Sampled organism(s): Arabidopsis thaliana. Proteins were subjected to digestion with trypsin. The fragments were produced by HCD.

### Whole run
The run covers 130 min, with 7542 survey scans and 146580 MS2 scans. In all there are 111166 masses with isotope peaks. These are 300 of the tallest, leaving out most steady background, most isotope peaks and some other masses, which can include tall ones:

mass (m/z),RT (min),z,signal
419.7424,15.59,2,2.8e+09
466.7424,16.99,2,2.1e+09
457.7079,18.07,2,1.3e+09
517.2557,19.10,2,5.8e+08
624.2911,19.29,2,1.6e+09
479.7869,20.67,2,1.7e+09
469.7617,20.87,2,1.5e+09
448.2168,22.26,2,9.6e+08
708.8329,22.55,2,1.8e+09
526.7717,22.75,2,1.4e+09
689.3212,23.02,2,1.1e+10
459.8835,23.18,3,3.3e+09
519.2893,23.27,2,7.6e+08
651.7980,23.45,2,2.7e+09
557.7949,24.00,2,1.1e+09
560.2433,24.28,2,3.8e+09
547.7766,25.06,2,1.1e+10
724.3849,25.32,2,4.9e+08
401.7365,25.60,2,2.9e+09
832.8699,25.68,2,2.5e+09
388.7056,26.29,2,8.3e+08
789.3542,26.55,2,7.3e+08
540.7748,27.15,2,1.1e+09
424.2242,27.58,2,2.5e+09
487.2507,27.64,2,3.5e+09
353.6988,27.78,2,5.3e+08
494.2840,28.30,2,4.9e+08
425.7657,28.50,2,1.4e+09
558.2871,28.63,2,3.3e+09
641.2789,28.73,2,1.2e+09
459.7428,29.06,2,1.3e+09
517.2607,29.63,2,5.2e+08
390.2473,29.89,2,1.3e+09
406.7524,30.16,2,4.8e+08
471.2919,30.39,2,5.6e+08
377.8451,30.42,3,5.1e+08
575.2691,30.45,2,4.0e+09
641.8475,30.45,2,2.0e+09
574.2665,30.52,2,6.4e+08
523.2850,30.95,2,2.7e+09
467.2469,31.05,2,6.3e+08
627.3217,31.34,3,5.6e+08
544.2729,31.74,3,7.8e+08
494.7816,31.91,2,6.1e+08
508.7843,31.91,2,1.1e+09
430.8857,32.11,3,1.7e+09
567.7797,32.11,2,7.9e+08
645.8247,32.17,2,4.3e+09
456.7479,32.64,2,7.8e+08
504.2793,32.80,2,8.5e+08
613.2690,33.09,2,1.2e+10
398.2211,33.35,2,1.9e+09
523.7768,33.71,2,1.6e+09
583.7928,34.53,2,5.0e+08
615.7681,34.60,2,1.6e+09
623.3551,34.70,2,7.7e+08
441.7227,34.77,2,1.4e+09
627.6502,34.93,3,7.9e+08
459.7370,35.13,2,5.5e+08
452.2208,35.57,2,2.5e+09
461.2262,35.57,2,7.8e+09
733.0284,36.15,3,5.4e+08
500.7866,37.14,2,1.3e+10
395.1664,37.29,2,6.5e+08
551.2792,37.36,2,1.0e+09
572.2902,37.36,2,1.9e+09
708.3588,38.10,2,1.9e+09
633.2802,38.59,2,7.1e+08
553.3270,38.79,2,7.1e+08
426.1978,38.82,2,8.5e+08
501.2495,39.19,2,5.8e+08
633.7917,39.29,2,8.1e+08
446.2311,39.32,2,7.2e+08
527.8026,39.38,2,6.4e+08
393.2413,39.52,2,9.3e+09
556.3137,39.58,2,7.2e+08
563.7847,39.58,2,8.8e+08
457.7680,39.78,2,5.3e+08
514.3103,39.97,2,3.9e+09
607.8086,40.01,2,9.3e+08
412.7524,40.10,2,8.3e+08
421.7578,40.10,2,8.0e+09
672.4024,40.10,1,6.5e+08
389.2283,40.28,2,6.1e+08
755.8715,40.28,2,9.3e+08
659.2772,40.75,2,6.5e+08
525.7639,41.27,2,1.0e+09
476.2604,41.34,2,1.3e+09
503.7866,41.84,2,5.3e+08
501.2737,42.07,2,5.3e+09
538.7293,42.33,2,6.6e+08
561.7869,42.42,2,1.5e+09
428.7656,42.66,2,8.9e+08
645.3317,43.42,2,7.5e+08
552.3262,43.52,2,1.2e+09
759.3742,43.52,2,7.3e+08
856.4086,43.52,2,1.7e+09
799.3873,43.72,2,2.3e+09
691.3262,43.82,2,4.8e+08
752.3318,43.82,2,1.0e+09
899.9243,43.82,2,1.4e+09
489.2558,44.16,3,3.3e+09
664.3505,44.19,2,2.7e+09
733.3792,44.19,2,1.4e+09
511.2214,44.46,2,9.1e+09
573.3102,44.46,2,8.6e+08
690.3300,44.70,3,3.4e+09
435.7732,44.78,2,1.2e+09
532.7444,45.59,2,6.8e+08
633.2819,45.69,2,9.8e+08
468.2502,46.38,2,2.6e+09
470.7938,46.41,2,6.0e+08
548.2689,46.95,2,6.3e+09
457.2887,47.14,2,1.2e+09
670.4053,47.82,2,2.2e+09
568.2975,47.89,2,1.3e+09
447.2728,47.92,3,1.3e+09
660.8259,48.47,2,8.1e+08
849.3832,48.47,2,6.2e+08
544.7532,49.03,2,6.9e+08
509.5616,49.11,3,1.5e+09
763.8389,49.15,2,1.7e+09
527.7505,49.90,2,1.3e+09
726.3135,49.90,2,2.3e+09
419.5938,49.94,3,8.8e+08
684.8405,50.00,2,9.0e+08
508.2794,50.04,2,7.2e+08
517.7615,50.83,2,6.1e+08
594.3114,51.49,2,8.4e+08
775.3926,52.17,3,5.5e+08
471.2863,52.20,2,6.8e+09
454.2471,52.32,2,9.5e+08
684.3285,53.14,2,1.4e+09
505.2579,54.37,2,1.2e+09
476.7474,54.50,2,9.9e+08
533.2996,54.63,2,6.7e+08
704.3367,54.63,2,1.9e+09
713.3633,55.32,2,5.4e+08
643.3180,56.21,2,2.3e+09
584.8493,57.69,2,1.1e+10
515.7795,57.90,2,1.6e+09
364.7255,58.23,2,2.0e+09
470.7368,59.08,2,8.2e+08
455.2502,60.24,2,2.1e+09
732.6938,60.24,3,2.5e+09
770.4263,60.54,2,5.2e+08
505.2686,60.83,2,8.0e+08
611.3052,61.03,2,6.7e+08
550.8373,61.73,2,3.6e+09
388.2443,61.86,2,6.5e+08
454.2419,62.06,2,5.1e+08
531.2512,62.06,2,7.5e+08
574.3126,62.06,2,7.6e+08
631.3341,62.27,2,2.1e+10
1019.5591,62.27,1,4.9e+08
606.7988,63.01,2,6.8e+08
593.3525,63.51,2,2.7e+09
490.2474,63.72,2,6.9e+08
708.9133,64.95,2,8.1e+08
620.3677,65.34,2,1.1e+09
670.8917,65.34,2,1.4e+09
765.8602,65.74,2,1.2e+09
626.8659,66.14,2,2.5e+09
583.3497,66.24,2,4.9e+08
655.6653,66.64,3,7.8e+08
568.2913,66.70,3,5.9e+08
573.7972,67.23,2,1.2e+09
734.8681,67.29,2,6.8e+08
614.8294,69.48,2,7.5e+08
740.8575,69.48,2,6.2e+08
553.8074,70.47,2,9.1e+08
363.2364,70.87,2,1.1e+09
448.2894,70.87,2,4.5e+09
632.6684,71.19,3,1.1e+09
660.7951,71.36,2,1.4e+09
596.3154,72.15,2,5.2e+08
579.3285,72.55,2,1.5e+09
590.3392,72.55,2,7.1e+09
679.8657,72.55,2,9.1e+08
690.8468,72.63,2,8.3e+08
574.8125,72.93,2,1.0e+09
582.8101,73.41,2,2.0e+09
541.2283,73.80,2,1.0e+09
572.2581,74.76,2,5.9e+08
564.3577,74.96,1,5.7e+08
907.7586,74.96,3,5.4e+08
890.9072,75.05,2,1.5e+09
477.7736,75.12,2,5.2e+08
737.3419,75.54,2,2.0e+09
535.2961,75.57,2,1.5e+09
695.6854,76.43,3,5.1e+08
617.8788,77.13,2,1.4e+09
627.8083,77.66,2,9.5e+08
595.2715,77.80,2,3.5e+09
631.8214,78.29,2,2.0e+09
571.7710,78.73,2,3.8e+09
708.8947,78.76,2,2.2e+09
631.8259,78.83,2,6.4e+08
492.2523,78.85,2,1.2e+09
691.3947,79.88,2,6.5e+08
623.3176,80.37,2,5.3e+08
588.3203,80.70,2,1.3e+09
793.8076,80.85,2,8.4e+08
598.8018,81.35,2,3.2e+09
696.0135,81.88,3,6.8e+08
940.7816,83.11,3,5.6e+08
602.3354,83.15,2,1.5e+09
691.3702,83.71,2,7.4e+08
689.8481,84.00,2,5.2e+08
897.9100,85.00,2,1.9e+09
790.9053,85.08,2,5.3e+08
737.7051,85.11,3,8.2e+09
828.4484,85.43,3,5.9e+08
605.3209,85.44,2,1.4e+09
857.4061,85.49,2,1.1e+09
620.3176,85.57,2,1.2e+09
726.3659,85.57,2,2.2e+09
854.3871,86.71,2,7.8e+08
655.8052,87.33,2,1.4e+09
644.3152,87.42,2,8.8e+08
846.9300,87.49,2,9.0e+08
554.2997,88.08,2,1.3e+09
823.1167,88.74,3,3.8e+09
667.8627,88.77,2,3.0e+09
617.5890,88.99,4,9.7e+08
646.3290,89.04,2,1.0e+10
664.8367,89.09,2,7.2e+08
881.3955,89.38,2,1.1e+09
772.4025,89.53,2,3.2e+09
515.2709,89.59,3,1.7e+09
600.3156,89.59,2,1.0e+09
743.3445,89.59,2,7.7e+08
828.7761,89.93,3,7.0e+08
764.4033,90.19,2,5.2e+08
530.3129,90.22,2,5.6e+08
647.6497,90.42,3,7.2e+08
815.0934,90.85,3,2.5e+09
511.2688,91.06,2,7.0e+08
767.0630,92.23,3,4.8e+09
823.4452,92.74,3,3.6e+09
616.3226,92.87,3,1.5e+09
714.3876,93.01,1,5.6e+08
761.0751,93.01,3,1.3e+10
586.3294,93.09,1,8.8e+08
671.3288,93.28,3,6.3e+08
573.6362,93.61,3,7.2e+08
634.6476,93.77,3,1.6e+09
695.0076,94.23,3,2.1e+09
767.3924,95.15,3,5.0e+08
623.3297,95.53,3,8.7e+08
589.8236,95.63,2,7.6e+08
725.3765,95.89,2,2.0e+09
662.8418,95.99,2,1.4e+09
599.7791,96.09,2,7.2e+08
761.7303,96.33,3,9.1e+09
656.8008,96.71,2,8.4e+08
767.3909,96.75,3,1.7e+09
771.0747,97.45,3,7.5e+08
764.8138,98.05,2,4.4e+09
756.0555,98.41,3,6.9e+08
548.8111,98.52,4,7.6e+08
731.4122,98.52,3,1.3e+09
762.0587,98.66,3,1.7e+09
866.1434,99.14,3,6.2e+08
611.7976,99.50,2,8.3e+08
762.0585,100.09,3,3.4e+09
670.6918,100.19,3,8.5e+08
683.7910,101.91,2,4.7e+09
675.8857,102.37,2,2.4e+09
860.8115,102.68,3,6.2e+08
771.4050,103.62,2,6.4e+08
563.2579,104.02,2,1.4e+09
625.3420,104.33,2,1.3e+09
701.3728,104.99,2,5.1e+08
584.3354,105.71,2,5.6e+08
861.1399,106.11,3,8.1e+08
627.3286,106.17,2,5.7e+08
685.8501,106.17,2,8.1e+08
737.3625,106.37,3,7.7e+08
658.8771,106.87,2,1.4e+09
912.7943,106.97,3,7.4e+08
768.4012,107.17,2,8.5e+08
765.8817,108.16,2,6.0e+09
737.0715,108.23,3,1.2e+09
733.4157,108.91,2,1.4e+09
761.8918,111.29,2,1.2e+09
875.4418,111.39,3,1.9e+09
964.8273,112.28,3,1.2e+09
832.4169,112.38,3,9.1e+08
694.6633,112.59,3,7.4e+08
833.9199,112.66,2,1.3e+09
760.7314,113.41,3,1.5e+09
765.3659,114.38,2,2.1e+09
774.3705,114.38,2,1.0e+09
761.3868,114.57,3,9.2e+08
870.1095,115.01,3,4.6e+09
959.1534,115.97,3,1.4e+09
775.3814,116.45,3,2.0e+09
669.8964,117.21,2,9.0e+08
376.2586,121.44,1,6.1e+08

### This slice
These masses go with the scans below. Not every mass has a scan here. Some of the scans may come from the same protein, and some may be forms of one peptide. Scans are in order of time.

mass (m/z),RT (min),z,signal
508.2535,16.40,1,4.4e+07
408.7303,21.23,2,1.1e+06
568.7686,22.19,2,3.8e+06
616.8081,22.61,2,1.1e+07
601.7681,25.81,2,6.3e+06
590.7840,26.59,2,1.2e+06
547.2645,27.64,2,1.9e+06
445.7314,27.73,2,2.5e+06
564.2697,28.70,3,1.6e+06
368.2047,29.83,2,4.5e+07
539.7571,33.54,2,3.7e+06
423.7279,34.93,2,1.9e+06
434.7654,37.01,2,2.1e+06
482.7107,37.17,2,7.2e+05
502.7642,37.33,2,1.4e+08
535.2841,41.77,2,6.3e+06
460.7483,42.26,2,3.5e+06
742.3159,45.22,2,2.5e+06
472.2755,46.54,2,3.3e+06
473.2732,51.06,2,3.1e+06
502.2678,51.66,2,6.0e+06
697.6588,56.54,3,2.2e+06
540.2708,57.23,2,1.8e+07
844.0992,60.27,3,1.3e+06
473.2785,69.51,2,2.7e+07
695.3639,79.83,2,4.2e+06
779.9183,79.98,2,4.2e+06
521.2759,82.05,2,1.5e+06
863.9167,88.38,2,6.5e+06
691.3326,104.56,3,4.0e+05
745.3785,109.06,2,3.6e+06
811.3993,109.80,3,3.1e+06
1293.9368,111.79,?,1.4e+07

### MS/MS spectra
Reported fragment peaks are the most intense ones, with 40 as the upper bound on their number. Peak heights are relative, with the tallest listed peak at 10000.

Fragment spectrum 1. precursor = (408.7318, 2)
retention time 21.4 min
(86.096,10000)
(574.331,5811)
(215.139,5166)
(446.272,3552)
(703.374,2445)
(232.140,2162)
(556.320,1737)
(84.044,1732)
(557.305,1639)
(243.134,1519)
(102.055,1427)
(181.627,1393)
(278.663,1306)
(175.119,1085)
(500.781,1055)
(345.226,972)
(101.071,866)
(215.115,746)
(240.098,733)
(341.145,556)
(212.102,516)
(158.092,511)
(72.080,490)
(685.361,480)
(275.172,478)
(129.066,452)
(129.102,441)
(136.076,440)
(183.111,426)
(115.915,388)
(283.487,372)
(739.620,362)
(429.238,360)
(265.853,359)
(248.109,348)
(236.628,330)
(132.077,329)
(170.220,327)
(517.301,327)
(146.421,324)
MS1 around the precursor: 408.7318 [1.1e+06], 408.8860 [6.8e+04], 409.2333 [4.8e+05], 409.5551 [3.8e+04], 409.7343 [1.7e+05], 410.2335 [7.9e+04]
Peak labels: y1+ = 175.119, y2+ = 232.140, y3+ = 345.226, y4+ = 446.272, y5+ = 574.331, y6+ = 703.374, b2+ = 243.134, y1-NH3+ = 158.092, y2-NH3+ = 215.115, y5-H2O+ = 556.320, y5-NH3+ = 557.305, y5-H2O++ = 278.663, y6-H2O+ = 685.361, a2+ = 215.139, immonium E-H2O = 84.044, immonium L/I = 86.096, immonium Q = 101.071, immonium E = 102.055
Proposed sequence: LEQTLGR
Reliability: 0.99
Source protein: Early endosome antigen (PICC, F4ISU2)

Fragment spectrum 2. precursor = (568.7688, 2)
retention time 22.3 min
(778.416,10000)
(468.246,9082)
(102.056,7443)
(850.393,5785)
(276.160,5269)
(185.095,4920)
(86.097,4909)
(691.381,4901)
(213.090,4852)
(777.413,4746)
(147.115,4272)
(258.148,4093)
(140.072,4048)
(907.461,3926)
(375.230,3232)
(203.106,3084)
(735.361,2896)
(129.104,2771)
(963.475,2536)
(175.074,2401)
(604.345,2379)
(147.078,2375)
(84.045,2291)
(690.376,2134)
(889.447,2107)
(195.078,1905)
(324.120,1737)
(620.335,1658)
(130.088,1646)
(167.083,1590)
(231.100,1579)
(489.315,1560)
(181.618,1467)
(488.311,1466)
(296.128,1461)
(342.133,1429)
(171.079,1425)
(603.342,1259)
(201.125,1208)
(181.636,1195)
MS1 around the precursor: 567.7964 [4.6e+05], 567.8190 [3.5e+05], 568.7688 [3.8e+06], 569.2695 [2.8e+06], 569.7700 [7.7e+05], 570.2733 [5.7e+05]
Peak labels: y1+ = 147.115, y2+ = 276.160, y3+ = 375.230, y4+ = 488.311, y5+ = 603.342, y6+ = 690.376, y7+ = 777.413, b2+ = 231.100, y1-H2O+ = 129.104, y1-NH3+ = 130.088, y2-H2O+ = 258.148, b2-H2O+ = 213.090, b3-H2O+ = 342.133, a1+ = 102.056, a2+ = 203.106, immonium E-H2O = 84.045, immonium L/I = 86.097
Proposed sequence: ETESSDLVEK
Reliability: 0.99
Source protein: Early endosome antigen (PICC, F4ISU2)
Another precursor seems to contribute: SSLDDSSAVEK, 2+, precursor 569.27. Ions: b2+ = 175.074, y6+ = 620.335, y7+ = 735.361, y8+ = 850.393, y9+ = 963.475

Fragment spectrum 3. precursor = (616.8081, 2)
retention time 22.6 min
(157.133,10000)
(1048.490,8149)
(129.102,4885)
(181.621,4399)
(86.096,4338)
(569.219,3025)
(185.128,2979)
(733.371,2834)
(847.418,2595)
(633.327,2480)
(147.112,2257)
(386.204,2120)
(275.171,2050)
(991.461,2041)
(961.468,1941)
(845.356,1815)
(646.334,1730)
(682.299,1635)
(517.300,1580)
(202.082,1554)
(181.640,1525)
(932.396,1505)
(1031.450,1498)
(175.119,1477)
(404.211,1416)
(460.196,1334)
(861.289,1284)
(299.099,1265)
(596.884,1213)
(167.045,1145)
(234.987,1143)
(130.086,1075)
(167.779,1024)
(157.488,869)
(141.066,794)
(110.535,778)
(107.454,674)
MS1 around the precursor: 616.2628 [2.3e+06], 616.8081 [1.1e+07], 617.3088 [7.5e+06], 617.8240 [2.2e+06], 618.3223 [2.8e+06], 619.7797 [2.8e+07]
Peak labels: y1+ = 147.112, y2+ = 275.171, y3+ = 404.211, y4+ = 517.300, y5+ = 646.334, y6+ = 733.371, y7+ = 847.418, y8+ = 961.468, y9+ = 1048.490, b2+ = 185.128, b4+ = 386.204, y1-H2O+ = 129.102, y1-NH3+ = 130.086, y9-NH3+ = 1031.450, a2+ = 157.133, int SN = 202.082, immonium L/I = 86.096
Proposed sequence: ALSNNSELEQK
Reliability: 0.99
Source protein: Early endosome antigen (PICC, F4ISU2)

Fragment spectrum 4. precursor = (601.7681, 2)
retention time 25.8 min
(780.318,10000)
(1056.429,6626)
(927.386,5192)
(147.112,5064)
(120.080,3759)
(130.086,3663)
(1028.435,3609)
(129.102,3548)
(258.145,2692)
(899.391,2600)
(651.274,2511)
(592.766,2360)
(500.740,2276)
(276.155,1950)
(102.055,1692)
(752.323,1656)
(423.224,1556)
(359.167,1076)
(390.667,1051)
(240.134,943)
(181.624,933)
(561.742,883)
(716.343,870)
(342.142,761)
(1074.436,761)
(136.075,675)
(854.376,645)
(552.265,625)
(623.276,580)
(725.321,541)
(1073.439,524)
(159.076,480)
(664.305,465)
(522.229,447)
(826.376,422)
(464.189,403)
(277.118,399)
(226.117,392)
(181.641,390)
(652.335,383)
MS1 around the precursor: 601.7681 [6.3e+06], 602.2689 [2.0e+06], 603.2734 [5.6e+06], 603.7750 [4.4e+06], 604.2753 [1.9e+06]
Peak labels: y1+ = 147.112, y2+ = 276.155, y3+ = 423.224, y4+ = 552.265, y7++ = 500.740, b3+ = 359.167, b4+ = 522.229, b5+ = 651.274, b6+ = 780.318, b6++ = 390.667, b7+ = 927.386, b8+ = 1056.429, y1-H2O+ = 129.102, y1-NH3+ = 130.086, y2-H2O+ = 258.145, b3-NH3+ = 342.142, a5+ = 623.276, a6+ = 752.323, a7+ = 899.391, a8+ = 1028.435, p-H2O++ = 592.766, int EF = 277.118, immonium E = 102.055, immonium F = 120.080, immonium Y = 136.075
Proposed sequence: SDRYEEFEK
Reliability: 0.99
Source protein: 2-Cys peroxiredoxin BAS1-like, chloroplastic (At5g06290, Q9C5R8)

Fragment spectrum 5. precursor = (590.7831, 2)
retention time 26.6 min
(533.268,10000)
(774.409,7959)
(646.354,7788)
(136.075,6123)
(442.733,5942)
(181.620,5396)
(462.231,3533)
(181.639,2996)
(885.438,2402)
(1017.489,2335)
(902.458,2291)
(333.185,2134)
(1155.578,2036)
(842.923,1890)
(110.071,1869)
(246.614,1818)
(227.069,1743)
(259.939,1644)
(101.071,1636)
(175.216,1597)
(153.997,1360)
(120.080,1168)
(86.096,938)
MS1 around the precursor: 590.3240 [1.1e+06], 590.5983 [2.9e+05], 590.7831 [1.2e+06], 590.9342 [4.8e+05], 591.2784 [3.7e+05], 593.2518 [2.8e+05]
Peak labels: y3+ = 333.185, y4+ = 462.231, y5+ = 533.268, y6+ = 646.354, y7+ = 774.409, y8+ = 902.458, y9+ = 1017.489, y8-NH3+ = 885.438, y8-H2O++ = 442.733, immonium L/I = 86.096, immonium Q = 101.071, immonium Y = 136.075
Proposed sequence: YDQQLAETGR
Reliability: 0.99
Source protein: Probable methyltransferase PMT15 (At4g00750, Q9ZPH9)

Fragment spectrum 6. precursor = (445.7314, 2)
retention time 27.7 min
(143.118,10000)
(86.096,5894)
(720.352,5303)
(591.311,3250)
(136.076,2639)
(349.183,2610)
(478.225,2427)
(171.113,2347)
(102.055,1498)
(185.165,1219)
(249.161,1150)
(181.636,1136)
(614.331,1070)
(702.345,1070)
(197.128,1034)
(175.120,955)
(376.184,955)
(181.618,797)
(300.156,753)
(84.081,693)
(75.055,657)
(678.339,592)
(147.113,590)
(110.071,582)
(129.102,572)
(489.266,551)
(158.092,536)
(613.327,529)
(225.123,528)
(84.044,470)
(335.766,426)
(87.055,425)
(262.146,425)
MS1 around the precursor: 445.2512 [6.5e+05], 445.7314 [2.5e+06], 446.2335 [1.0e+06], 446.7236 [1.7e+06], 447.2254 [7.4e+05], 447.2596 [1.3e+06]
Peak labels: y1+ = 175.120, y3+ = 349.183, y4+ = 478.225, y5+ = 591.311, y6+ = 720.352, b2+ = 171.113, b3+ = 300.156, y1-NH3+ = 158.092, y6-H2O+ = 702.345, a2+ = 143.118, immonium E-H2O = 84.044, immonium L/I = 86.096, immonium E = 102.055
Proposed sequence: GIELESSR
Reliability: 0.99
Source protein: Early endosome antigen (PICC, F4ISU2)

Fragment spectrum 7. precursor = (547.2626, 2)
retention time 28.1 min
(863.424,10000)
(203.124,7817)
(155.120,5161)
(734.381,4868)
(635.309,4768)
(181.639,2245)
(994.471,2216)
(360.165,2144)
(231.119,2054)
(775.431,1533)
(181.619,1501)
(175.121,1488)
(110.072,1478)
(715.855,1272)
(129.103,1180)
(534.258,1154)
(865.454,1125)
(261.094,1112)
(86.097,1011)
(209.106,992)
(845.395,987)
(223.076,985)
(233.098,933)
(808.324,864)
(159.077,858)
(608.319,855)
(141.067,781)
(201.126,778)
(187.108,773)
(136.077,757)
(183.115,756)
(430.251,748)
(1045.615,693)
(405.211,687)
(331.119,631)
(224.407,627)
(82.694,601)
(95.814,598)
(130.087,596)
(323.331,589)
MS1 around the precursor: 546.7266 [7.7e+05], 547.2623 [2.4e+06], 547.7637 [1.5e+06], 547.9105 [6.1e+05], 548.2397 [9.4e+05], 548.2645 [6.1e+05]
Peak labels: y1+ = 175.121, y3+ = 405.211, y4+ = 534.258, y5+ = 635.309, y6+ = 734.381, y7+ = 863.424, y8+ = 994.471, b2+ = 231.119, b3+ = 360.165, y7-H2O+ = 845.395, a2+ = 203.124, int VT-H2O = 183.115, int VT = 201.126, int ME-CO = 233.098, int ME = 261.094
Proposed sequence: VMEVTETER
Reliability: 0.99
Source protein: 3beta-hydroxysteroid-dehydrogenase/decarboxylase isoform 1 (3BETAHSD/D1, Q9FX01)

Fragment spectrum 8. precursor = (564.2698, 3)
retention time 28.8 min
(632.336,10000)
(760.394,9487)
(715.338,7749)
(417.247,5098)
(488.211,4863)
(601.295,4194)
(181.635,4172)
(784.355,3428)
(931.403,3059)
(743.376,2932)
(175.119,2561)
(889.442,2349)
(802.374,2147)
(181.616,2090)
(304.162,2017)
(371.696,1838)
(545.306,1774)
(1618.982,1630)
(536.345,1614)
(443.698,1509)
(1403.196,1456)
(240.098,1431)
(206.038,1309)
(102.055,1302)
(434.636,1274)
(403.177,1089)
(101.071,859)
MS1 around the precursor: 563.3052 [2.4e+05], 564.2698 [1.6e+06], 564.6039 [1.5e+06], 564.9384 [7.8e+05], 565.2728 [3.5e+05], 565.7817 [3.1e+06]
Peak labels: y1+ = 175.119, y2+ = 304.162, y3+ = 417.247, y4+ = 545.306, y5+ = 632.336, y6+ = 760.394, y7+ = 889.442, b4+ = 488.211, b5+ = 601.295, b6+ = 715.338, b7+ = 802.374, b8+ = 931.403, y6-NH3+ = 743.376, y6-H2O++ = 371.696, b7-H2O+ = 784.355, immonium Q = 101.071, immonium E = 102.055
Proposed sequence: TRDDLNSEQSQIER
Reliability: 0.99
Source protein: Probable methyltransferase PMT15 (At4g00750, Q9ZPH9)

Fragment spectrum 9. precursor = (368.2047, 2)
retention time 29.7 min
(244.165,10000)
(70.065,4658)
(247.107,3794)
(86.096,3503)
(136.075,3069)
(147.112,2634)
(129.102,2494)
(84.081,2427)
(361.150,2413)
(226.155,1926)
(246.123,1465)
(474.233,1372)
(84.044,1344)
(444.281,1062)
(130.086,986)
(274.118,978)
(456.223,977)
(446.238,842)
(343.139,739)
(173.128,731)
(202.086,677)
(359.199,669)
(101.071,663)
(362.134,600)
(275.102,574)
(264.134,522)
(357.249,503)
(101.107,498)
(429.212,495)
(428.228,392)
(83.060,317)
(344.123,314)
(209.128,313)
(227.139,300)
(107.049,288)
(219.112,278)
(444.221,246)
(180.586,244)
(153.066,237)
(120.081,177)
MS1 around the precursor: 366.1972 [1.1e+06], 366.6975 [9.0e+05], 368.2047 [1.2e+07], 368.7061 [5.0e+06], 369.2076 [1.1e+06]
Peak labels: y1+ = 147.112, y2+ = 244.165, y4+ = 444.281, y1-H2O+ = 129.102, y1-NH3+ = 130.086, y2-H2O+ = 226.155, y2-NH3+ = 227.139, b3-H2O+ = 274.118, b5-H2O+ = 474.233, a2+ = 101.071, a3+ = 264.134, p-H2O++ = 359.199, immonium P = 70.065, immonium K-NH3 = 84.081, immonium K = 101.107, immonium Y = 136.075
Proposed sequence: AGYTVPK
Reliability: 0.90
Source protein: Cytochrome P450, family 706, subfamily A, polypeptide 1 (CYP706A1, F4JLY4)

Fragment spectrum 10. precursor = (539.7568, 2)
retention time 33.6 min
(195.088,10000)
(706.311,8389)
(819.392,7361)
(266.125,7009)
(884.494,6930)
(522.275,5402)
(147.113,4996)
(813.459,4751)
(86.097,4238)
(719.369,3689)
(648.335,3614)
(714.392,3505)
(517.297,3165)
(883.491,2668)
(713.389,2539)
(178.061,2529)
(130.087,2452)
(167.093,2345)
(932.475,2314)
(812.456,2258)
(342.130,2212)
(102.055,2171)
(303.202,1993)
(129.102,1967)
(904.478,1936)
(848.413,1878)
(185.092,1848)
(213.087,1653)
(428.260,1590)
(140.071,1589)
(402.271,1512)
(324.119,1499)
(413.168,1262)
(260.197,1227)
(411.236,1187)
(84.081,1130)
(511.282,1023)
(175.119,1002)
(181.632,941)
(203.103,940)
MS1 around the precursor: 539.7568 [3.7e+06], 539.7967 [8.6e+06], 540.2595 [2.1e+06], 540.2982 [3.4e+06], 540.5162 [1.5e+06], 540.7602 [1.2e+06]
Peak labels: y1+ = 147.113, y3+ = 303.202, y4+ = 402.271, y5+ = 517.297, y6+ = 648.335, y7+ = 719.369, y8+ = 848.413, y1-H2O+ = 129.102, y1-NH3+ = 130.087, b2-H2O+ = 213.087, b3-H2O+ = 342.130, b4-H2O+ = 413.168, a1+ = 102.055, a2+ = 203.103, immonium K-NH3 = 84.081
Proposed sequence: ETEAMDVGVK
Reliability: 0.99
Source protein: Early endosome antigen (PICC, F4ISU2)

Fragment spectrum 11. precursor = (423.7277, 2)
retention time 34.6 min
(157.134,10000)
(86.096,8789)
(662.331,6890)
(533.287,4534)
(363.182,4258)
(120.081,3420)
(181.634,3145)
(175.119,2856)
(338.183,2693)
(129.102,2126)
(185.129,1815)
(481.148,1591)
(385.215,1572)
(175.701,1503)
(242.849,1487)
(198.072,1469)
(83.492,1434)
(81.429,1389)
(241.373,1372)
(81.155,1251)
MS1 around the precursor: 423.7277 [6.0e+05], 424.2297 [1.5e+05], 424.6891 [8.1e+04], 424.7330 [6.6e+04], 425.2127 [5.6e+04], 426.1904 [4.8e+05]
Peak labels: y1+ = 175.119, y3+ = 363.182, y5+ = 533.287, y6+ = 662.331, b2+ = 185.129, a2+ = 157.134, immonium L/I = 86.096
Proposed sequence: ALEAVGMR
Reliability: 0.90
Source protein: ABC transporter I family member 10 (ABCI10, Q8H1R4)

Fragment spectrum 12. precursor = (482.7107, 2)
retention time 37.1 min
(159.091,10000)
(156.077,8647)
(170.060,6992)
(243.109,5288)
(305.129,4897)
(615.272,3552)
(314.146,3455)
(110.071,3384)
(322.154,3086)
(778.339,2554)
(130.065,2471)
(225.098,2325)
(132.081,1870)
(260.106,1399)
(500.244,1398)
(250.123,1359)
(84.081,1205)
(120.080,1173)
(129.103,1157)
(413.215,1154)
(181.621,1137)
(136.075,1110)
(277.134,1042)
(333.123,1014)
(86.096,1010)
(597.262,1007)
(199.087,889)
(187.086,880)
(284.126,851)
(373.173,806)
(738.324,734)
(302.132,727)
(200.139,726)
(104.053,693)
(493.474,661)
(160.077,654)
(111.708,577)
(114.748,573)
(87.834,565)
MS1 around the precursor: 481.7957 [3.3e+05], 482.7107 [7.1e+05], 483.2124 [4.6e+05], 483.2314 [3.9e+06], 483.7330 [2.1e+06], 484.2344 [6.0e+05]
Peak labels: y1+ = 156.077, y2+ = 243.109, y3+ = 314.146, y4+ = 413.215, y5+ = 500.244, y6+ = 615.272, y7+ = 778.339, y2-H2O+ = 225.098, y6-H2O+ = 597.262, a2+ = 322.154, int DSVA = 373.173, immonium H = 110.071, immonium Y = 136.075, immonium W = 159.091
Proposed sequence: WYDSVASH
Reliability: 0.99
Source protein: Elongation factor 1-beta 1 (At5g12110, Q84WM9)

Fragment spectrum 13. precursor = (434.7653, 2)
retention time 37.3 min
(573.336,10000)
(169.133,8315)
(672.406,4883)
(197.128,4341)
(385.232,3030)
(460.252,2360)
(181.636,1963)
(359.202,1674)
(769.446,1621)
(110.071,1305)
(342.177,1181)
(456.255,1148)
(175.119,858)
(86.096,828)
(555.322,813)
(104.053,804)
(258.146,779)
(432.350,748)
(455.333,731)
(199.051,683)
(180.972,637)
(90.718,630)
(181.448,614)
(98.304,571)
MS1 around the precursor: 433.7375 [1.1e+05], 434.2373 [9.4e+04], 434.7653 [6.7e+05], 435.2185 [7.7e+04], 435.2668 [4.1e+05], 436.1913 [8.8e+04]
Peak labels: y1+ = 175.119, y3+ = 359.202, y4+ = 460.252, y5+ = 573.336, y6+ = 672.406, y7++ = 385.232, b2+ = 197.128, y3-NH3+ = 342.177, y5-H2O+ = 555.322, a2+ = 169.133, immonium L/I = 86.096
Proposed sequence: VPVLTPSR
Reliability: 0.99
Source protein: 3beta-hydroxysteroid-dehydrogenase/decarboxylase isoform 1 (3BETAHSD/D1, Q9FX01)

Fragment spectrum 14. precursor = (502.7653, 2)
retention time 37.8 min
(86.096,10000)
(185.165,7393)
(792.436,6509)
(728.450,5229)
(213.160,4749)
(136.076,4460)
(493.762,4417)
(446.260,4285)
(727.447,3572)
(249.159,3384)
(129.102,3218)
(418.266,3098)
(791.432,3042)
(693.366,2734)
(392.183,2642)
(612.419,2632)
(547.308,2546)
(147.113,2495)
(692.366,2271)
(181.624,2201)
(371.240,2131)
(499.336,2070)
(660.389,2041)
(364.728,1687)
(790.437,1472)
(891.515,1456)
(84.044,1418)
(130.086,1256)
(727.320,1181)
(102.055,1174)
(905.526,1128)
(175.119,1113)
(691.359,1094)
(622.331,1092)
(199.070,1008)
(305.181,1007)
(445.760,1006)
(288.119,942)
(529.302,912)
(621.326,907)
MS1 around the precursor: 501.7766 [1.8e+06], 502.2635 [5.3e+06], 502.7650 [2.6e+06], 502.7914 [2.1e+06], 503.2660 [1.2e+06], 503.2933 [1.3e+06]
Peak labels: y1+ = 147.113, y4+ = 418.266, y5+ = 547.308, y6+ = 660.389, y1-H2O+ = 129.102, y1-NH3+ = 130.086, y5-H2O+ = 529.302, b2-NH3+ = 199.070, b7-H2O+ = 727.320, p-H2O++ = 493.762, int ESA = 288.119, immonium E-H2O = 84.044, immonium L/I = 86.096, immonium E = 102.055
Proposed sequence: QSELESALK
Reliability: 0.70
Other candidates: QSELEIASK (0.30)
More than one peptide fits the precursor and some of the fragments.
Source protein: Early endosome antigen (PICC, F4ISU2), if the peptide is right

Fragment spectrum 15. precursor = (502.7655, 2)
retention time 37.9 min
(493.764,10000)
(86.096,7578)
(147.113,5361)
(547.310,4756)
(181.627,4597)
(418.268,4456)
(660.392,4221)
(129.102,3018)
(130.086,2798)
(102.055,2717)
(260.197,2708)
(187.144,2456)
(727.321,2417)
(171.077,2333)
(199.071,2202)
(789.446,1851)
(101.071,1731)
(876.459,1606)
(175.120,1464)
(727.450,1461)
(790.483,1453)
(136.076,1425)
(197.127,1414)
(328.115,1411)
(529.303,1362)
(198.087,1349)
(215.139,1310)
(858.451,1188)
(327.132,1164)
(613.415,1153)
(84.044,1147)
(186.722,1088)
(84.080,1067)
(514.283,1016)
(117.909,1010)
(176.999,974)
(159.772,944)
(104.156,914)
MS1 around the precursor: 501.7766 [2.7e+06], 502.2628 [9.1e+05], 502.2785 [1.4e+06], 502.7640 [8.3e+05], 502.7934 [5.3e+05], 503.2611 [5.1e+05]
Peak labels: y1+ = 147.113, y2+ = 260.197, y4+ = 418.268, y5+ = 547.310, y6+ = 660.392, y1-H2O+ = 129.102, y1-NH3+ = 130.086, y5-H2O+ = 529.303, y8-H2O+ = 858.451, b2-H2O+ = 198.087, b2-NH3+ = 199.071, b3-H2O+ = 327.132, b3-NH3+ = 328.115, b7-H2O+ = 727.321, a1+ = 101.071, p-H2O++ = 493.764, immonium E-H2O = 84.044, immonium K-NH3 = 84.080, immonium L/I = 86.096, immonium E = 102.055
Proposed sequence: QSELESALK
Reliability: 0.99
Source protein: Early endosome antigen (PICC, F4ISU2)

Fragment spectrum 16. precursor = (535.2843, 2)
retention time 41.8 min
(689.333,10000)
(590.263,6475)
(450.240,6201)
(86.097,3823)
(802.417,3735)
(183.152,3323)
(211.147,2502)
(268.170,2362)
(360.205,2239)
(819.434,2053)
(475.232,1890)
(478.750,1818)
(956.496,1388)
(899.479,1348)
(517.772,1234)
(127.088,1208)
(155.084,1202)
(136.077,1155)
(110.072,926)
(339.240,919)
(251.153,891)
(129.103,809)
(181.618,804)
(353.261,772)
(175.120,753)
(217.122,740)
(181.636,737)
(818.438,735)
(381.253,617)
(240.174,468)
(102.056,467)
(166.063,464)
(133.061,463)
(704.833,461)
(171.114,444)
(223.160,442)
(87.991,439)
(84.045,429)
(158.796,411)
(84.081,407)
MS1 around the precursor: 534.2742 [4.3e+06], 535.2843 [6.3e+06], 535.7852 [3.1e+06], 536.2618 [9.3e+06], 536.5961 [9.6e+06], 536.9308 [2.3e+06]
Peak labels: y1+ = 175.120, y3+ = 360.205, y4+ = 475.232, y5+ = 590.263, y6+ = 689.333, y7+ = 802.417, y8+ = 899.479, y8++ = 450.240, y9+ = 956.496, y9++ = 478.750, b2+ = 171.114, b3+ = 268.170, b4+ = 381.253, a3+ = 240.174, a4+ = 353.261, int GP-CO = 127.088, int GP = 155.084, int PL-CO = 183.152, int PL = 211.147, immonium Q-NH3 = 84.045, immonium L/I = 86.097
Proposed sequence: LGPLVDDQGR
Reliability: 0.99
Source protein: Inositol polyphosphate multikinase beta (IPK2b, Q9FLT2)

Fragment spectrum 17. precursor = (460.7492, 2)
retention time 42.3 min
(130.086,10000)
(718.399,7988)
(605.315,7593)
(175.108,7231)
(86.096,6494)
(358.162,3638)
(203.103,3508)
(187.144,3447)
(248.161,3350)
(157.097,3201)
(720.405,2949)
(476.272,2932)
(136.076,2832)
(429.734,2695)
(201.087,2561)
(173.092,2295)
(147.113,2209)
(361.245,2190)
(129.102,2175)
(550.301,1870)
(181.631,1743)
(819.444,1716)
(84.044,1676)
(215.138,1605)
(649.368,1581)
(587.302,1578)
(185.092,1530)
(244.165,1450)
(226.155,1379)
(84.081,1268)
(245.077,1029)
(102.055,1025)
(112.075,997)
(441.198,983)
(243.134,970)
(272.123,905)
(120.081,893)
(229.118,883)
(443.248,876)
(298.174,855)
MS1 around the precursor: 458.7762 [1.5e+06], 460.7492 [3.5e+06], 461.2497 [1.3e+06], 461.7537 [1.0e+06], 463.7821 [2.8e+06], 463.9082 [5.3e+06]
Peak labels: y1+ = 147.113, y2+ = 248.161, y3+ = 361.245, y4+ = 476.272, y5+ = 605.315, y6+ = 718.399, y7+ = 819.444, b2+ = 203.103, y1-H2O+ = 129.102, y1-NH3+ = 130.086, y5-H2O+ = 587.302, b2-H2O+ = 185.092, b3-H2O+ = 298.174, a2+ = 175.108, int TI-CO = 187.144, int TI = 215.138, int DL = 229.118, int IE = 243.134, int ED = 245.077, int IED = 358.162, immonium E-H2O = 84.044, immonium K-NH3 = 84.081, immonium L/I = 86.096, immonium E = 102.055
Proposed sequence: TTIEDLTK
Reliability: 0.99
Source protein: Early endosome antigen (PICC, F4ISU2)

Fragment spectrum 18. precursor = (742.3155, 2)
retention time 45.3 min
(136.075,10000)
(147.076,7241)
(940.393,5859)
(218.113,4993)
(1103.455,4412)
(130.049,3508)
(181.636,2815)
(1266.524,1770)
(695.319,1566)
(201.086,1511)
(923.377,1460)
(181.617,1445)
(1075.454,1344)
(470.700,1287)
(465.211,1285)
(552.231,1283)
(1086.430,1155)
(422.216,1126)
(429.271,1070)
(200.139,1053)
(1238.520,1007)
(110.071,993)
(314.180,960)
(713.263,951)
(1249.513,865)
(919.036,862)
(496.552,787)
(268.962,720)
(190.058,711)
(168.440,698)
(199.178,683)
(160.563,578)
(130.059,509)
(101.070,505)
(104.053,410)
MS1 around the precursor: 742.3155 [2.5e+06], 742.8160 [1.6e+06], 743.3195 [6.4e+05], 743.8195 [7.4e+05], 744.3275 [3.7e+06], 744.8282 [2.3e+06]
Peak labels: y1+ = 147.076, y2+ = 218.113, b4+ = 422.216, b9+ = 940.393, b9++ = 470.700, b10+ = 1103.455, b10++ = 552.231, b11+ = 1266.524, y1-NH3+ = 130.049, y2-NH3+ = 201.086, b10-NH3+ = 1086.430, a2+ = 200.139, a10+ = 1075.454, a11+ = 1238.520, immonium Q = 101.070, immonium M = 104.053, immonium H = 110.071, immonium Y = 136.075
Proposed sequence: NLGHTGDMNYYAQ
Reliability: 0.99
Source protein: Importin subunit alpha-1 (IMPA1, Q96321)

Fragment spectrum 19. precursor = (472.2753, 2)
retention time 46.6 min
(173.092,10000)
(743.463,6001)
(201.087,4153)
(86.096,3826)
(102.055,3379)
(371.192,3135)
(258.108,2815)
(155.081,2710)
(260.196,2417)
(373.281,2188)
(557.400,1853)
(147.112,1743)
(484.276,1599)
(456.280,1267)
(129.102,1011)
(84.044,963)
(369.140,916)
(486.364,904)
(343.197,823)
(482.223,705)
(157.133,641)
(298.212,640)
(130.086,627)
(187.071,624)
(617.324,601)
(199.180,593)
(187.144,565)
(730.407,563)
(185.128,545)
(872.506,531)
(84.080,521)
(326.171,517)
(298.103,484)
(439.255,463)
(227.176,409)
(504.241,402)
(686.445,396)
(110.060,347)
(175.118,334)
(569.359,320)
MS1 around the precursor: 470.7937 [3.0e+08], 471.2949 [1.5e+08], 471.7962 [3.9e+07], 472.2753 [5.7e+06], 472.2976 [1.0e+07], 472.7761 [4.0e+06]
Peak labels: y1+ = 147.112, y2+ = 260.196, y3+ = 373.281, y4+ = 486.364, y5+ = 557.400, y6+ = 686.445, y7+ = 743.463, y8+ = 872.506, b2+ = 201.087, b3+ = 258.108, y1-H2O+ = 129.102, y1-NH3+ = 130.086, b4-H2O+ = 369.140, a2+ = 173.092, int AL-CO = 157.133, int AL = 185.128, int EG = 187.071, int LI-CO = 199.180, int LI = 227.176, int ALI = 298.212, int GEAL = 371.192, immonium E-H2O = 84.044, immonium K-NH3 = 84.080, immonium L/I = 86.096, immonium E = 102.055
Proposed sequence: AEGEALILK
Reliability: 0.99
Source protein: 3beta-hydroxysteroid-dehydrogenase/decarboxylase isoform 1 (3BETAHSD/D1, Q9FX01)

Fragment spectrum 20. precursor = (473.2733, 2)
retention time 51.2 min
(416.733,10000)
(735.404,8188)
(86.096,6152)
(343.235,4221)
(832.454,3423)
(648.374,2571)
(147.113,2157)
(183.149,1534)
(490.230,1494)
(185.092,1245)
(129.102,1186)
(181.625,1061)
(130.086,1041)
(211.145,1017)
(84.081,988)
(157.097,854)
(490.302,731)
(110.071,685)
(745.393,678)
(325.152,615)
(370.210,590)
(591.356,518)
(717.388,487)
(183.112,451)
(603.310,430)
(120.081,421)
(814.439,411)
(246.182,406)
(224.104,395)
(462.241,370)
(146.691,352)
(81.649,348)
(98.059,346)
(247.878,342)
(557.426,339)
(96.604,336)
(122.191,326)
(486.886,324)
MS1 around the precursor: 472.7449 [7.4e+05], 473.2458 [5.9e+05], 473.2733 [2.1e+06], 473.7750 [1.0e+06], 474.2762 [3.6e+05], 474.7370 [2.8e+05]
Peak labels: y1+ = 147.113, y2+ = 246.182, y3+ = 343.235, y4+ = 490.302, y5+ = 591.356, y6+ = 648.374, y7+ = 735.404, y8+ = 832.454, y8++ = 416.733, b2+ = 211.145, b6+ = 603.310, y1-H2O+ = 129.102, y1-NH3+ = 130.086, y7-H2O+ = 717.388, a2+ = 183.149, int PS-CO = 157.097, int PS = 185.092, int PSGTF = 490.230, immonium K-NH3 = 84.081, immonium L/I = 86.096, immonium F = 120.081
Proposed sequence: LPSGTFPVK
Reliability: 0.99
Source protein: Ankyrin repeat family protein (At1g04780, Q8GXW8)

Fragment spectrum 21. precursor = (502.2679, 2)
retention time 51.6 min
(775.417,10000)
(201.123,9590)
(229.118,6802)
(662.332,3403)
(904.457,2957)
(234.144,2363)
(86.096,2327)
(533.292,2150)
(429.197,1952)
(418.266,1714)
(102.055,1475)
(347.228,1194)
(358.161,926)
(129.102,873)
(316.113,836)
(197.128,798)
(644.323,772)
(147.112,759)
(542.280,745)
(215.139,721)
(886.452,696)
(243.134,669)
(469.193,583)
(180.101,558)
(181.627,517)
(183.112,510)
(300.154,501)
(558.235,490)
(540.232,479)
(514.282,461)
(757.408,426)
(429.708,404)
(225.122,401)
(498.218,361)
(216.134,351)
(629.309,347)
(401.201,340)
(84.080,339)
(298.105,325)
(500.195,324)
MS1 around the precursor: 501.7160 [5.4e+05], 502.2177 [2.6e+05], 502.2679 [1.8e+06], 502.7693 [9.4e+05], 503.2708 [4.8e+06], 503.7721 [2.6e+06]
Peak labels: y1+ = 147.112, y2+ = 234.144, y3+ = 347.228, y4+ = 418.266, y5+ = 533.292, y6+ = 662.332, y7+ = 775.417, y8+ = 904.457, b2+ = 229.118, y1-H2O+ = 129.102, y2-H2O+ = 216.134, y6-H2O+ = 644.323, y7-H2O+ = 757.408, y8-H2O+ = 886.452, a2+ = 201.123, int EL-CO = 215.139, int EL-H2O = 225.122, int EL = 243.134, int EDA-H2O = 298.105, int DAL = 300.154, int EDA = 316.113, int LED = 358.161, int LEDA = 429.197, immonium K-NH3 = 84.080, immonium L/I = 86.096, immonium E = 102.055
Proposed sequence: VELEDALSK
Reliability: 0.99
Source protein: Early endosome antigen (PICC, F4ISU2)

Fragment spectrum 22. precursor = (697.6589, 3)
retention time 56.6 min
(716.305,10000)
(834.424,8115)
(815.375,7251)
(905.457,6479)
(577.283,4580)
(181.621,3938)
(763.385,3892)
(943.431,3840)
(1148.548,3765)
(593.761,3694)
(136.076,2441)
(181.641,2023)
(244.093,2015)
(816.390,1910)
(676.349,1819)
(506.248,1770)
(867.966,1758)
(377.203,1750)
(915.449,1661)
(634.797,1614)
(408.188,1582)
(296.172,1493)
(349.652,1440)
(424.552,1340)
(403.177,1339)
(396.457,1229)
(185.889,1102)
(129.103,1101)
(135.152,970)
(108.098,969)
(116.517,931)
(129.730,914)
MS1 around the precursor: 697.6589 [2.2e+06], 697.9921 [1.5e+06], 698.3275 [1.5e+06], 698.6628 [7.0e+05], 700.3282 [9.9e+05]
Peak labels: y3+ = 377.203, y4+ = 506.248, y5+ = 577.283, y6+ = 676.349, y7+ = 763.385, y8+ = 834.424, y9+ = 905.457, y11+ = 1148.548, b3+ = 403.177, b6+ = 716.305, b7+ = 815.375, b7++ = 408.188, b8+ = 943.431, b10++ = 593.761, y1-H2O+ = 129.103, b6-H2O++ = 349.652, int NE = 244.093
Proposed sequence: MRDPSEVQNEAASVAEETK
Reliability: 0.99
Source protein: Ankyrin repeat family protein (At1g04780, Q8GXW8)

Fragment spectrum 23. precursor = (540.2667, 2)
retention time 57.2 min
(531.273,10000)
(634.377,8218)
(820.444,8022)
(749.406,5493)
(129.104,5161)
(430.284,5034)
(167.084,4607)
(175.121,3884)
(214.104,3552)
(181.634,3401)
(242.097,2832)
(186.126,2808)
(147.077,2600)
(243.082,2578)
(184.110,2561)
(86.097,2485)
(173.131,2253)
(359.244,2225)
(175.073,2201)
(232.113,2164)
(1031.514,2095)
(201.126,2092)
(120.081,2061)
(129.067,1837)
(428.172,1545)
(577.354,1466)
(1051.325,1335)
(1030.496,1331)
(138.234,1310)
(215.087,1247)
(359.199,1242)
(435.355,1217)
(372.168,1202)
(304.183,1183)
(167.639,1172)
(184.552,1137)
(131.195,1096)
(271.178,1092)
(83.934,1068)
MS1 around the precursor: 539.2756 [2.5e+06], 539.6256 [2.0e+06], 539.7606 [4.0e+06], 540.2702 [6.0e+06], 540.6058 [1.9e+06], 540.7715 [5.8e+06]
Peak labels: y1+ = 175.121, y3+ = 359.244, y4+ = 430.284, y5+ = 577.354, y6+ = 634.377, y7+ = 749.406, y8+ = 820.444, y2-NH3+ = 271.178, b2-H2O+ = 242.097, b2-NH3+ = 243.082, a2+ = 232.113, p-H2O++ = 531.273, immonium L/I = 86.097, immonium F = 120.081
Proposed sequence: QMADGFAAIR
Reliability: 0.99
Source protein: Phytochrome B (PHYB, P14713)

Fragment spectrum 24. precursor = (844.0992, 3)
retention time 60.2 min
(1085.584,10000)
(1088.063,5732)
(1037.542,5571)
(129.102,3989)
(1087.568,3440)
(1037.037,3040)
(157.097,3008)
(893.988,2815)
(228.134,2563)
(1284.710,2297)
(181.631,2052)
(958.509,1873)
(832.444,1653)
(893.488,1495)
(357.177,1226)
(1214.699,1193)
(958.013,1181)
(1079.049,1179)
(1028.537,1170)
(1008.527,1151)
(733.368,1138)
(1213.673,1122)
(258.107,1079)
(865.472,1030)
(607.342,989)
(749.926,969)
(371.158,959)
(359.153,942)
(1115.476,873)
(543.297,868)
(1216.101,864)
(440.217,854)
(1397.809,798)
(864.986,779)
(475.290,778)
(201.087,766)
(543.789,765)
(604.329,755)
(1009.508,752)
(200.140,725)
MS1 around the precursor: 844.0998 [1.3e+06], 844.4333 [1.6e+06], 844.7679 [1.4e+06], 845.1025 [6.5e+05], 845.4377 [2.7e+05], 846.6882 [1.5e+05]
Peak labels: y5+ = 475.290, y6+ = 604.329, y7+ = 733.368, y8+ = 832.444, y11+ = 1085.584, y11++ = 543.297, y12+ = 1213.673, y12++ = 607.342, y13+ = 1284.710, y14+ = 1397.809, y15++ = 749.926, y17++ = 864.986, y18++ = 893.488, y19++ = 958.013, y20++ = 1008.527, y21++ = 1037.037, y22++ = 1087.568, y25++ = 1216.101, b2+ = 157.097, b3+ = 228.134, b4+ = 357.177, b22++ = 1079.049, y21-NH3++ = 1028.537, b5-H2O+ = 440.217, b12-H2O+ = 1115.476, a2+ = 129.102, a3+ = 200.140, int AE = 201.087, int GAE = 258.107, int GAET = 359.153, y18++ isotope = 893.988, y19++ isotope = 958.509, y21++ isotope = 1037.542, y22++ isotope = 1088.063
Proposed sequence: VGAETGTEGTETIAKPGVVEETGGIK
Reliability: 0.99
Source protein: Transmembrane protein (AN1_LOCUS21143, A0A654FY31)

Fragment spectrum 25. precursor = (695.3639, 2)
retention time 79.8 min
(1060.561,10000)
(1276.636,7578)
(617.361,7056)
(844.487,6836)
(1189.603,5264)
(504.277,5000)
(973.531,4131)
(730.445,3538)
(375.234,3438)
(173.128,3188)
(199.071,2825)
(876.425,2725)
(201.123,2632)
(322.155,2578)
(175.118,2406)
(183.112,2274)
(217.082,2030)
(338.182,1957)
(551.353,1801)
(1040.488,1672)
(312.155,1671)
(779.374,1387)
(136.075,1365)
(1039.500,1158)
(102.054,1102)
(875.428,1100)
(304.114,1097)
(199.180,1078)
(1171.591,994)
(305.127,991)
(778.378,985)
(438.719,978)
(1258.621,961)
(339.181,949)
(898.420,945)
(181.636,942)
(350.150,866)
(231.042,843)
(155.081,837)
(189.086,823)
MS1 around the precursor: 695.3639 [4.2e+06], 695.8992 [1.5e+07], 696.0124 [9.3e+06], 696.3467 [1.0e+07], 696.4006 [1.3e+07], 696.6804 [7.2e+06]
Peak labels: y1+ = 175.118, y3+ = 375.234, y4+ = 504.277, y5+ = 617.361, y6+ = 730.445, y7+ = 844.487, y8+ = 973.531, y9+ = 1060.561, y10+ = 1189.603, y11+ = 1276.636, b2+ = 201.123, y10-H2O+ = 1171.591, y11-H2O+ = 1258.621, b2-H2O+ = 183.112, b3-H2O+ = 312.155, a2+ = 173.128, int SE-CO = 189.086, int SE-H2O = 199.071, int SE = 217.082, int SES = 304.114, immonium E = 102.054
Proposed sequence: ISESENLLESIR
Reliability: 0.99
Source protein: Early endosome antigen (PICC, F4ISU2)

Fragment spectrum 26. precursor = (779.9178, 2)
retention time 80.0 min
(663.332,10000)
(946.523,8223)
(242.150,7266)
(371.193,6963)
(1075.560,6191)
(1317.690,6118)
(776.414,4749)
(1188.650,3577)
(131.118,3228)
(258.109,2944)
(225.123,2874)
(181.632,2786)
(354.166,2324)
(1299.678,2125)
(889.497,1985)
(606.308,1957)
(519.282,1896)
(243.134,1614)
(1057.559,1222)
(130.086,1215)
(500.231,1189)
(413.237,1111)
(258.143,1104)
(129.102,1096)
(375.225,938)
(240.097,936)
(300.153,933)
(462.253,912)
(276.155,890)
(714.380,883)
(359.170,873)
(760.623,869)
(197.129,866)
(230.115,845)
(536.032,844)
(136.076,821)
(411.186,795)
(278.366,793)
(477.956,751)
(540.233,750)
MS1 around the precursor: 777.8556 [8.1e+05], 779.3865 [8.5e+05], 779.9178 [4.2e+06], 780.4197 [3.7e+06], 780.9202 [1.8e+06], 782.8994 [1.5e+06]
Peak labels: y2+ = 276.155, y3+ = 375.225, y4+ = 462.253, y5+ = 519.282, y6+ = 606.308, y7+ = 663.332, y8+ = 776.414, y9+ = 889.497, y10+ = 946.523, y11+ = 1075.560, y12+ = 1188.650, y13+ = 1317.690, b2+ = 242.150, b3+ = 371.193, y1-H2O+ = 129.102, y1-NH3+ = 130.086, y2-H2O+ = 258.143, y11-H2O+ = 1057.559, y13-H2O+ = 1299.678, y14-H2O++ = 714.380, b2-NH3+ = 225.123, b3-NH3+ = 354.166, int QE-CO = 230.115, int QE-H2O = 240.097, int EL = 243.134, int QE = 258.109, int LEG = 300.153, int LEGL = 413.237
Proposed sequence: IQELEGLIGSGSVEK
Reliability: 0.99
Source protein: Early endosome antigen (PICC, F4ISU2)

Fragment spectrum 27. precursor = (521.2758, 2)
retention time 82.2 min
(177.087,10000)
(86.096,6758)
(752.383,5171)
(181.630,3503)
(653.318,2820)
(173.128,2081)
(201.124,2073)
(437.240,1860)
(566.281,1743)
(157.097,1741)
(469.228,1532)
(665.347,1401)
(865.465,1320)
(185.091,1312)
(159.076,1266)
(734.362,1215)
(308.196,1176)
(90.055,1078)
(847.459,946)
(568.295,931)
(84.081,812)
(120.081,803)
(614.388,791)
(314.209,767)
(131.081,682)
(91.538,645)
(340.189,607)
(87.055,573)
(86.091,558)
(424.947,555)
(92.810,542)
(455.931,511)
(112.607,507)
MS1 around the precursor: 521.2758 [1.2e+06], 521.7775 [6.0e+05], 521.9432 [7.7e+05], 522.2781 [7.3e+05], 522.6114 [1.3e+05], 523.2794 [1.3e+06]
Peak labels: y1+ = 90.055, y2+ = 177.087, b2+ = 185.091, b6+ = 653.318, b7+ = 752.383, b8+ = 865.465, y2-H2O+ = 159.076, b8-H2O+ = 847.459, a2+ = 157.097, int IS-CO = 173.128, int IS = 201.124, int PPI = 308.196, int PIE = 340.189, int PPIE = 437.240, int PIEE = 469.228, int PPIEE = 566.281, int PIEEV = 568.295, int PPIEEV = 665.347, immonium L/I = 86.096
Proposed sequence: SPPIEEVISA
Reliability: 0.99
Source protein: Importin subunit alpha-1 (IMPA1, Q96321)

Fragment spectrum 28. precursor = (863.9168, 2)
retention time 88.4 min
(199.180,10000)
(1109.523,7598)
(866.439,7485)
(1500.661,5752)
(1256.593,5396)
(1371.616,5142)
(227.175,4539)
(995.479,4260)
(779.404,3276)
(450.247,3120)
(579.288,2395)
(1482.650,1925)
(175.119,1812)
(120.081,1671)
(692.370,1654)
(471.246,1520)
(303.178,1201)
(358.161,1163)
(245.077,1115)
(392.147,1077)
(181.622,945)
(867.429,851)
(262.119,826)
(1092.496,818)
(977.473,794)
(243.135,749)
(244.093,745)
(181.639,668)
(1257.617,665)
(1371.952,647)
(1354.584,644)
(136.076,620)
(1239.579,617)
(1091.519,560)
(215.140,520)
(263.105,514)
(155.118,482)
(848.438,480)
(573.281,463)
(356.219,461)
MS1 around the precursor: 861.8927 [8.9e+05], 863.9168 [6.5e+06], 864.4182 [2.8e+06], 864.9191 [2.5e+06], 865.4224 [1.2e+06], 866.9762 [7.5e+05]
Peak labels: y1+ = 175.119, y2+ = 303.178, y3+ = 450.247, y4+ = 579.288, y5+ = 692.370, y6+ = 779.404, y7+ = 866.439, y8+ = 995.479, y9+ = 1109.523, y10+ = 1256.593, y11+ = 1371.616, y12+ = 1500.661, b2+ = 227.175, b3+ = 356.219, b4+ = 471.246, y8-H2O+ = 977.473, y9-H2O+ = 1091.519, y9-NH3+ = 1092.496, y11-NH3+ = 1354.584, y12-H2O+ = 1482.650, a2+ = 199.180, int IE-CO = 215.140, int IE = 243.135, int NE = 244.093, int ED = 245.077, int FN = 262.119, int DF = 263.105, int IED = 358.161, int EDF = 392.147, immonium F = 120.081
Proposed sequence: LIEDFNESSLEFQR
Reliability: 0.99
Source protein: 3-ketoacyl-CoA synthase 9 (KCS9, Q9SIX1)

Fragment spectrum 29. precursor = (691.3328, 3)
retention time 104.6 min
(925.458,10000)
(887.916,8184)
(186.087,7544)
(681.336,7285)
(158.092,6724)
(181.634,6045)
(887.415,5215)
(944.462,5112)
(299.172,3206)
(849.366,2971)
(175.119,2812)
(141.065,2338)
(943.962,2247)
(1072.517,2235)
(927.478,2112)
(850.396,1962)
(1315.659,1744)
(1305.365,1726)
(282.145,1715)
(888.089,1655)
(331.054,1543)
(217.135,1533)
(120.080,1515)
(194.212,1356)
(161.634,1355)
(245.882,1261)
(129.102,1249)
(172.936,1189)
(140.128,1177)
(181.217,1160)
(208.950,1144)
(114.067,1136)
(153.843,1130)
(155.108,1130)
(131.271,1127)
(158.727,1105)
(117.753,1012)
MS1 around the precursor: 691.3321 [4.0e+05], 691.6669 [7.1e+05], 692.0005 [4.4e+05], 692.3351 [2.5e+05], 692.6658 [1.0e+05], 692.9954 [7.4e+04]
Peak labels: y1+ = 175.119, y5+ = 681.336, y7+ = 925.458, y8+ = 1072.517, y10+ = 1315.659, y15++ = 887.415, y16++ = 943.962, b2+ = 186.087, b3+ = 299.172, y14-NH3++ = 850.396, b3-NH3+ = 282.145, a2+ = 158.092, immonium F = 120.080, y15++ isotope = 887.916
Proposed sequence: NAIGGQDTDKFPFPFFDR
Reliability: 0.90
Source protein: Phytochrome B (PHYB, P14713) (or a close relative)

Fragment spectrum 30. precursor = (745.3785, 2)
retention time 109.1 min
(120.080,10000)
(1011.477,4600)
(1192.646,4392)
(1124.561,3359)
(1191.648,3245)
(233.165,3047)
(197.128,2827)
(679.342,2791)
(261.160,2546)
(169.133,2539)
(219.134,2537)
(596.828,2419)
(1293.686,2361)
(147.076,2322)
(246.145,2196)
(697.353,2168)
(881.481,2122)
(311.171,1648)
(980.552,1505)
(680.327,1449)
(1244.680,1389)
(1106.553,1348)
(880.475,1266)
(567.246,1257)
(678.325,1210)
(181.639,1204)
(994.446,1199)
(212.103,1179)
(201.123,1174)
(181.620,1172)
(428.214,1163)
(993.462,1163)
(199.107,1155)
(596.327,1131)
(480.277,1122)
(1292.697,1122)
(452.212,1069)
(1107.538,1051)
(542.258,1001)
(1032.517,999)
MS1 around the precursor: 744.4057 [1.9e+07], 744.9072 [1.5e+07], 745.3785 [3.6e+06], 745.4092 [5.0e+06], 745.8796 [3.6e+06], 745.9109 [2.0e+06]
Peak labels: y2+ = 219.134, b7+ = 697.353, b10+ = 1011.477, b11+ = 1124.561, y2-H2O+ = 201.123, b5-H2O+ = 452.212, b6-NH3+ = 567.246, b7-H2O+ = 679.342, b7-NH3+ = 680.327, b10-H2O+ = 993.462, b10-NH3+ = 994.446, b11-H2O+ = 1106.553, b11-NH3+ = 1107.538, int PV-CO = 169.133, int PV = 197.128, int IF-CO = 233.165, int IF = 261.160, int PVN = 311.171, int LGEQ = 428.214, immonium F = 120.080
Proposed sequence: EGSPVNLGEQIFLS
Reliability: 0.90
Source protein: Cytochrome P450, family 706, subfamily A, polypeptide 1 (CYP706A1, F4JLY4)

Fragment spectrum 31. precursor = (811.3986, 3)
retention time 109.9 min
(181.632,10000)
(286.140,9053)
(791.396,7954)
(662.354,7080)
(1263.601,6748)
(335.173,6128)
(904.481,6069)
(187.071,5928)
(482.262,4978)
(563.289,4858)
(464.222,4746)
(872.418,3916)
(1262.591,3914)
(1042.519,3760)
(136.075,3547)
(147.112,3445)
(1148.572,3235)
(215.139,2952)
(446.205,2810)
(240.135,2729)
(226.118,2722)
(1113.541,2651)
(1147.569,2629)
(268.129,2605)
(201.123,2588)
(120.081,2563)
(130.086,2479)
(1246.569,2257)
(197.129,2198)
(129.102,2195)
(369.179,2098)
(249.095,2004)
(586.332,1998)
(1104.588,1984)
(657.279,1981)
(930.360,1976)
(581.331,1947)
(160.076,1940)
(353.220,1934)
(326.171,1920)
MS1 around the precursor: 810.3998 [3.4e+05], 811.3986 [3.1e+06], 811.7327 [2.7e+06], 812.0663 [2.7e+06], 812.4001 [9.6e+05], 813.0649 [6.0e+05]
Peak labels: y1+ = 147.112, y3+ = 335.173, y4+ = 464.222, y5+ = 563.289, y6+ = 662.354, y7+ = 791.396, y8+ = 904.481, y10+ = 1147.569, y11+ = 1262.591, b2+ = 187.071, b3+ = 286.140, y1-H2O+ = 129.102, y1-NH3+ = 130.086, y4-H2O+ = 446.205, b3-H2O+ = 268.129, b5-H2O+ = 482.262, b6-H2O+ = 581.331, int IT-H2O = 197.129, int TV = 201.123, int IT = 215.139, y10+ isotope = 1148.572
Proposed sequence: EGVITVADGNTLDNELEVVEGMK
Reliability: 0.99
Source protein: Chaperonin CPN60-like 2, mitochondrial (At3g13860, Q93ZM7)

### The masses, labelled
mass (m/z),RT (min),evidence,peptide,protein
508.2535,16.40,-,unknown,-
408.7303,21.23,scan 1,LEQTLGR,PICC
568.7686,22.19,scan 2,ETESSDLVEK,PICC
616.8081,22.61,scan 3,ALSNNSELEQK,PICC
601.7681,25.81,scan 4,SDRYEEFEK,At5g06290
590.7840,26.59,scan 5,YDQQLAETGR,At4g00750
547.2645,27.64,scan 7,VMEVTETER,3BETAHSD/D1
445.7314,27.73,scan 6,GIELESSR,PICC
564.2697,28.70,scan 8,TRDDLNSEQSQIER,At4g00750
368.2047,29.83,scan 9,AGYTVPK,CYP706A1
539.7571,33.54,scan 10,ETEAMDVGVK,PICC
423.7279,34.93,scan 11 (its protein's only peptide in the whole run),ALEAVGMR,ABCI10 (rests on one peptide)
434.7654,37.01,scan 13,VPVLTPSR,3BETAHSD/D1
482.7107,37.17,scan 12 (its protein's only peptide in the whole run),WYDSVASH,At5g12110 (rests on one peptide)
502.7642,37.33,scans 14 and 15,QSELESALK,PICC
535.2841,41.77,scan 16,LGPLVDDQGR,IPK2b
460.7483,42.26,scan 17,TTIEDLTK,PICC
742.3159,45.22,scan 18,NLGHTGDMNYYAQ,IMPA1
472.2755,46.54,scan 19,AEGEALILK,3BETAHSD/D1
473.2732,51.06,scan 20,LPSGTFPVK,Ankyrin repeat family protein (Q8GXW8)
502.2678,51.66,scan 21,VELEDALSK,PICC
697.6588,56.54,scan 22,MRDPSEVQNEAASVAEETK,Ankyrin repeat family protein (Q8GXW8)
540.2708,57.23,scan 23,QMADGFAAIR,PHYB
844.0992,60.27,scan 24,VGAETGTEGTETIAKPGVVEETGGIK,Transmembrane protein (A0A654FY31)
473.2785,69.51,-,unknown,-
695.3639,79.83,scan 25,ISESENLLESIR,PICC
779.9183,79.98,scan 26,IQELEGLIGSGSVEK,PICC
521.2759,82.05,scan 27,SPPIEEVISA,IMPA1
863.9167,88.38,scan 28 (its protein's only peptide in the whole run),LIEDFNESSLEFQR,KCS9 (rests on one peptide)
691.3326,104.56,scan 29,NAIGGQDTDKFPFPFFDR,PHYB (or a close relative)
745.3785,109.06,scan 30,EGSPVNLGEQIFLS,CYP706A1
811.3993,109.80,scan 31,EGVITVADGNTLDNELEVVEGMK,At3g13860
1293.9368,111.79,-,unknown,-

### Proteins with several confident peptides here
- Scans 1, 2, 3, 6, 10, 15, 17, 21, 25 and 26: 10 peptides of Early endosome antigen (PICC, F4ISU2). These scans cover residues 190-197, 443-453, 727-738, 857-863, 906-920, 938-947, 974-982, 1051-1058, 1211-1219 and 1255-1264 of its 1333 residues. Scan 14 may belong here too.
- Scans 5 and 8: 2 peptides of Probable methyltransferase PMT15 (At4g00750, Q9ZPH9). These scans cover residues 334-347 and 468-477 of its 633 residues.
- Scans 7, 13 and 19: 3 peptides of 3beta-hydroxysteroid-dehydrogenase/decarboxylase isoform 1 (3BETAHSD/D1, Q9FX01). These scans cover residues 2-10, 166-174 and 313-320 of its 439 residues.
- Scans 9 and 30: 2 peptides of Cytochrome P450, family 706, subfamily A, polypeptide 1 (CYP706A1, F4JLY4). These scans cover residues 218-231 and 435-441 of its 557 residues.
- Scans 18 and 27: 2 peptides of Importin subunit alpha-1 (IMPA1, Q96321). These scans cover residues 105-114 and 448-460 of its 532 residues.
- Scans 20 and 22: 2 peptides of Ankyrin repeat family protein (At1g04780, Q8GXW8). These scans cover residues 38-56 and 534-542 of its 664 residues.
- Scans 23 and 29: 2 peptides of Phytochrome B (PHYB, P14713). These scans cover residues 859-876 and 1075-1084 of its 1172 residues. 1 of the peptides could also come from a close relative.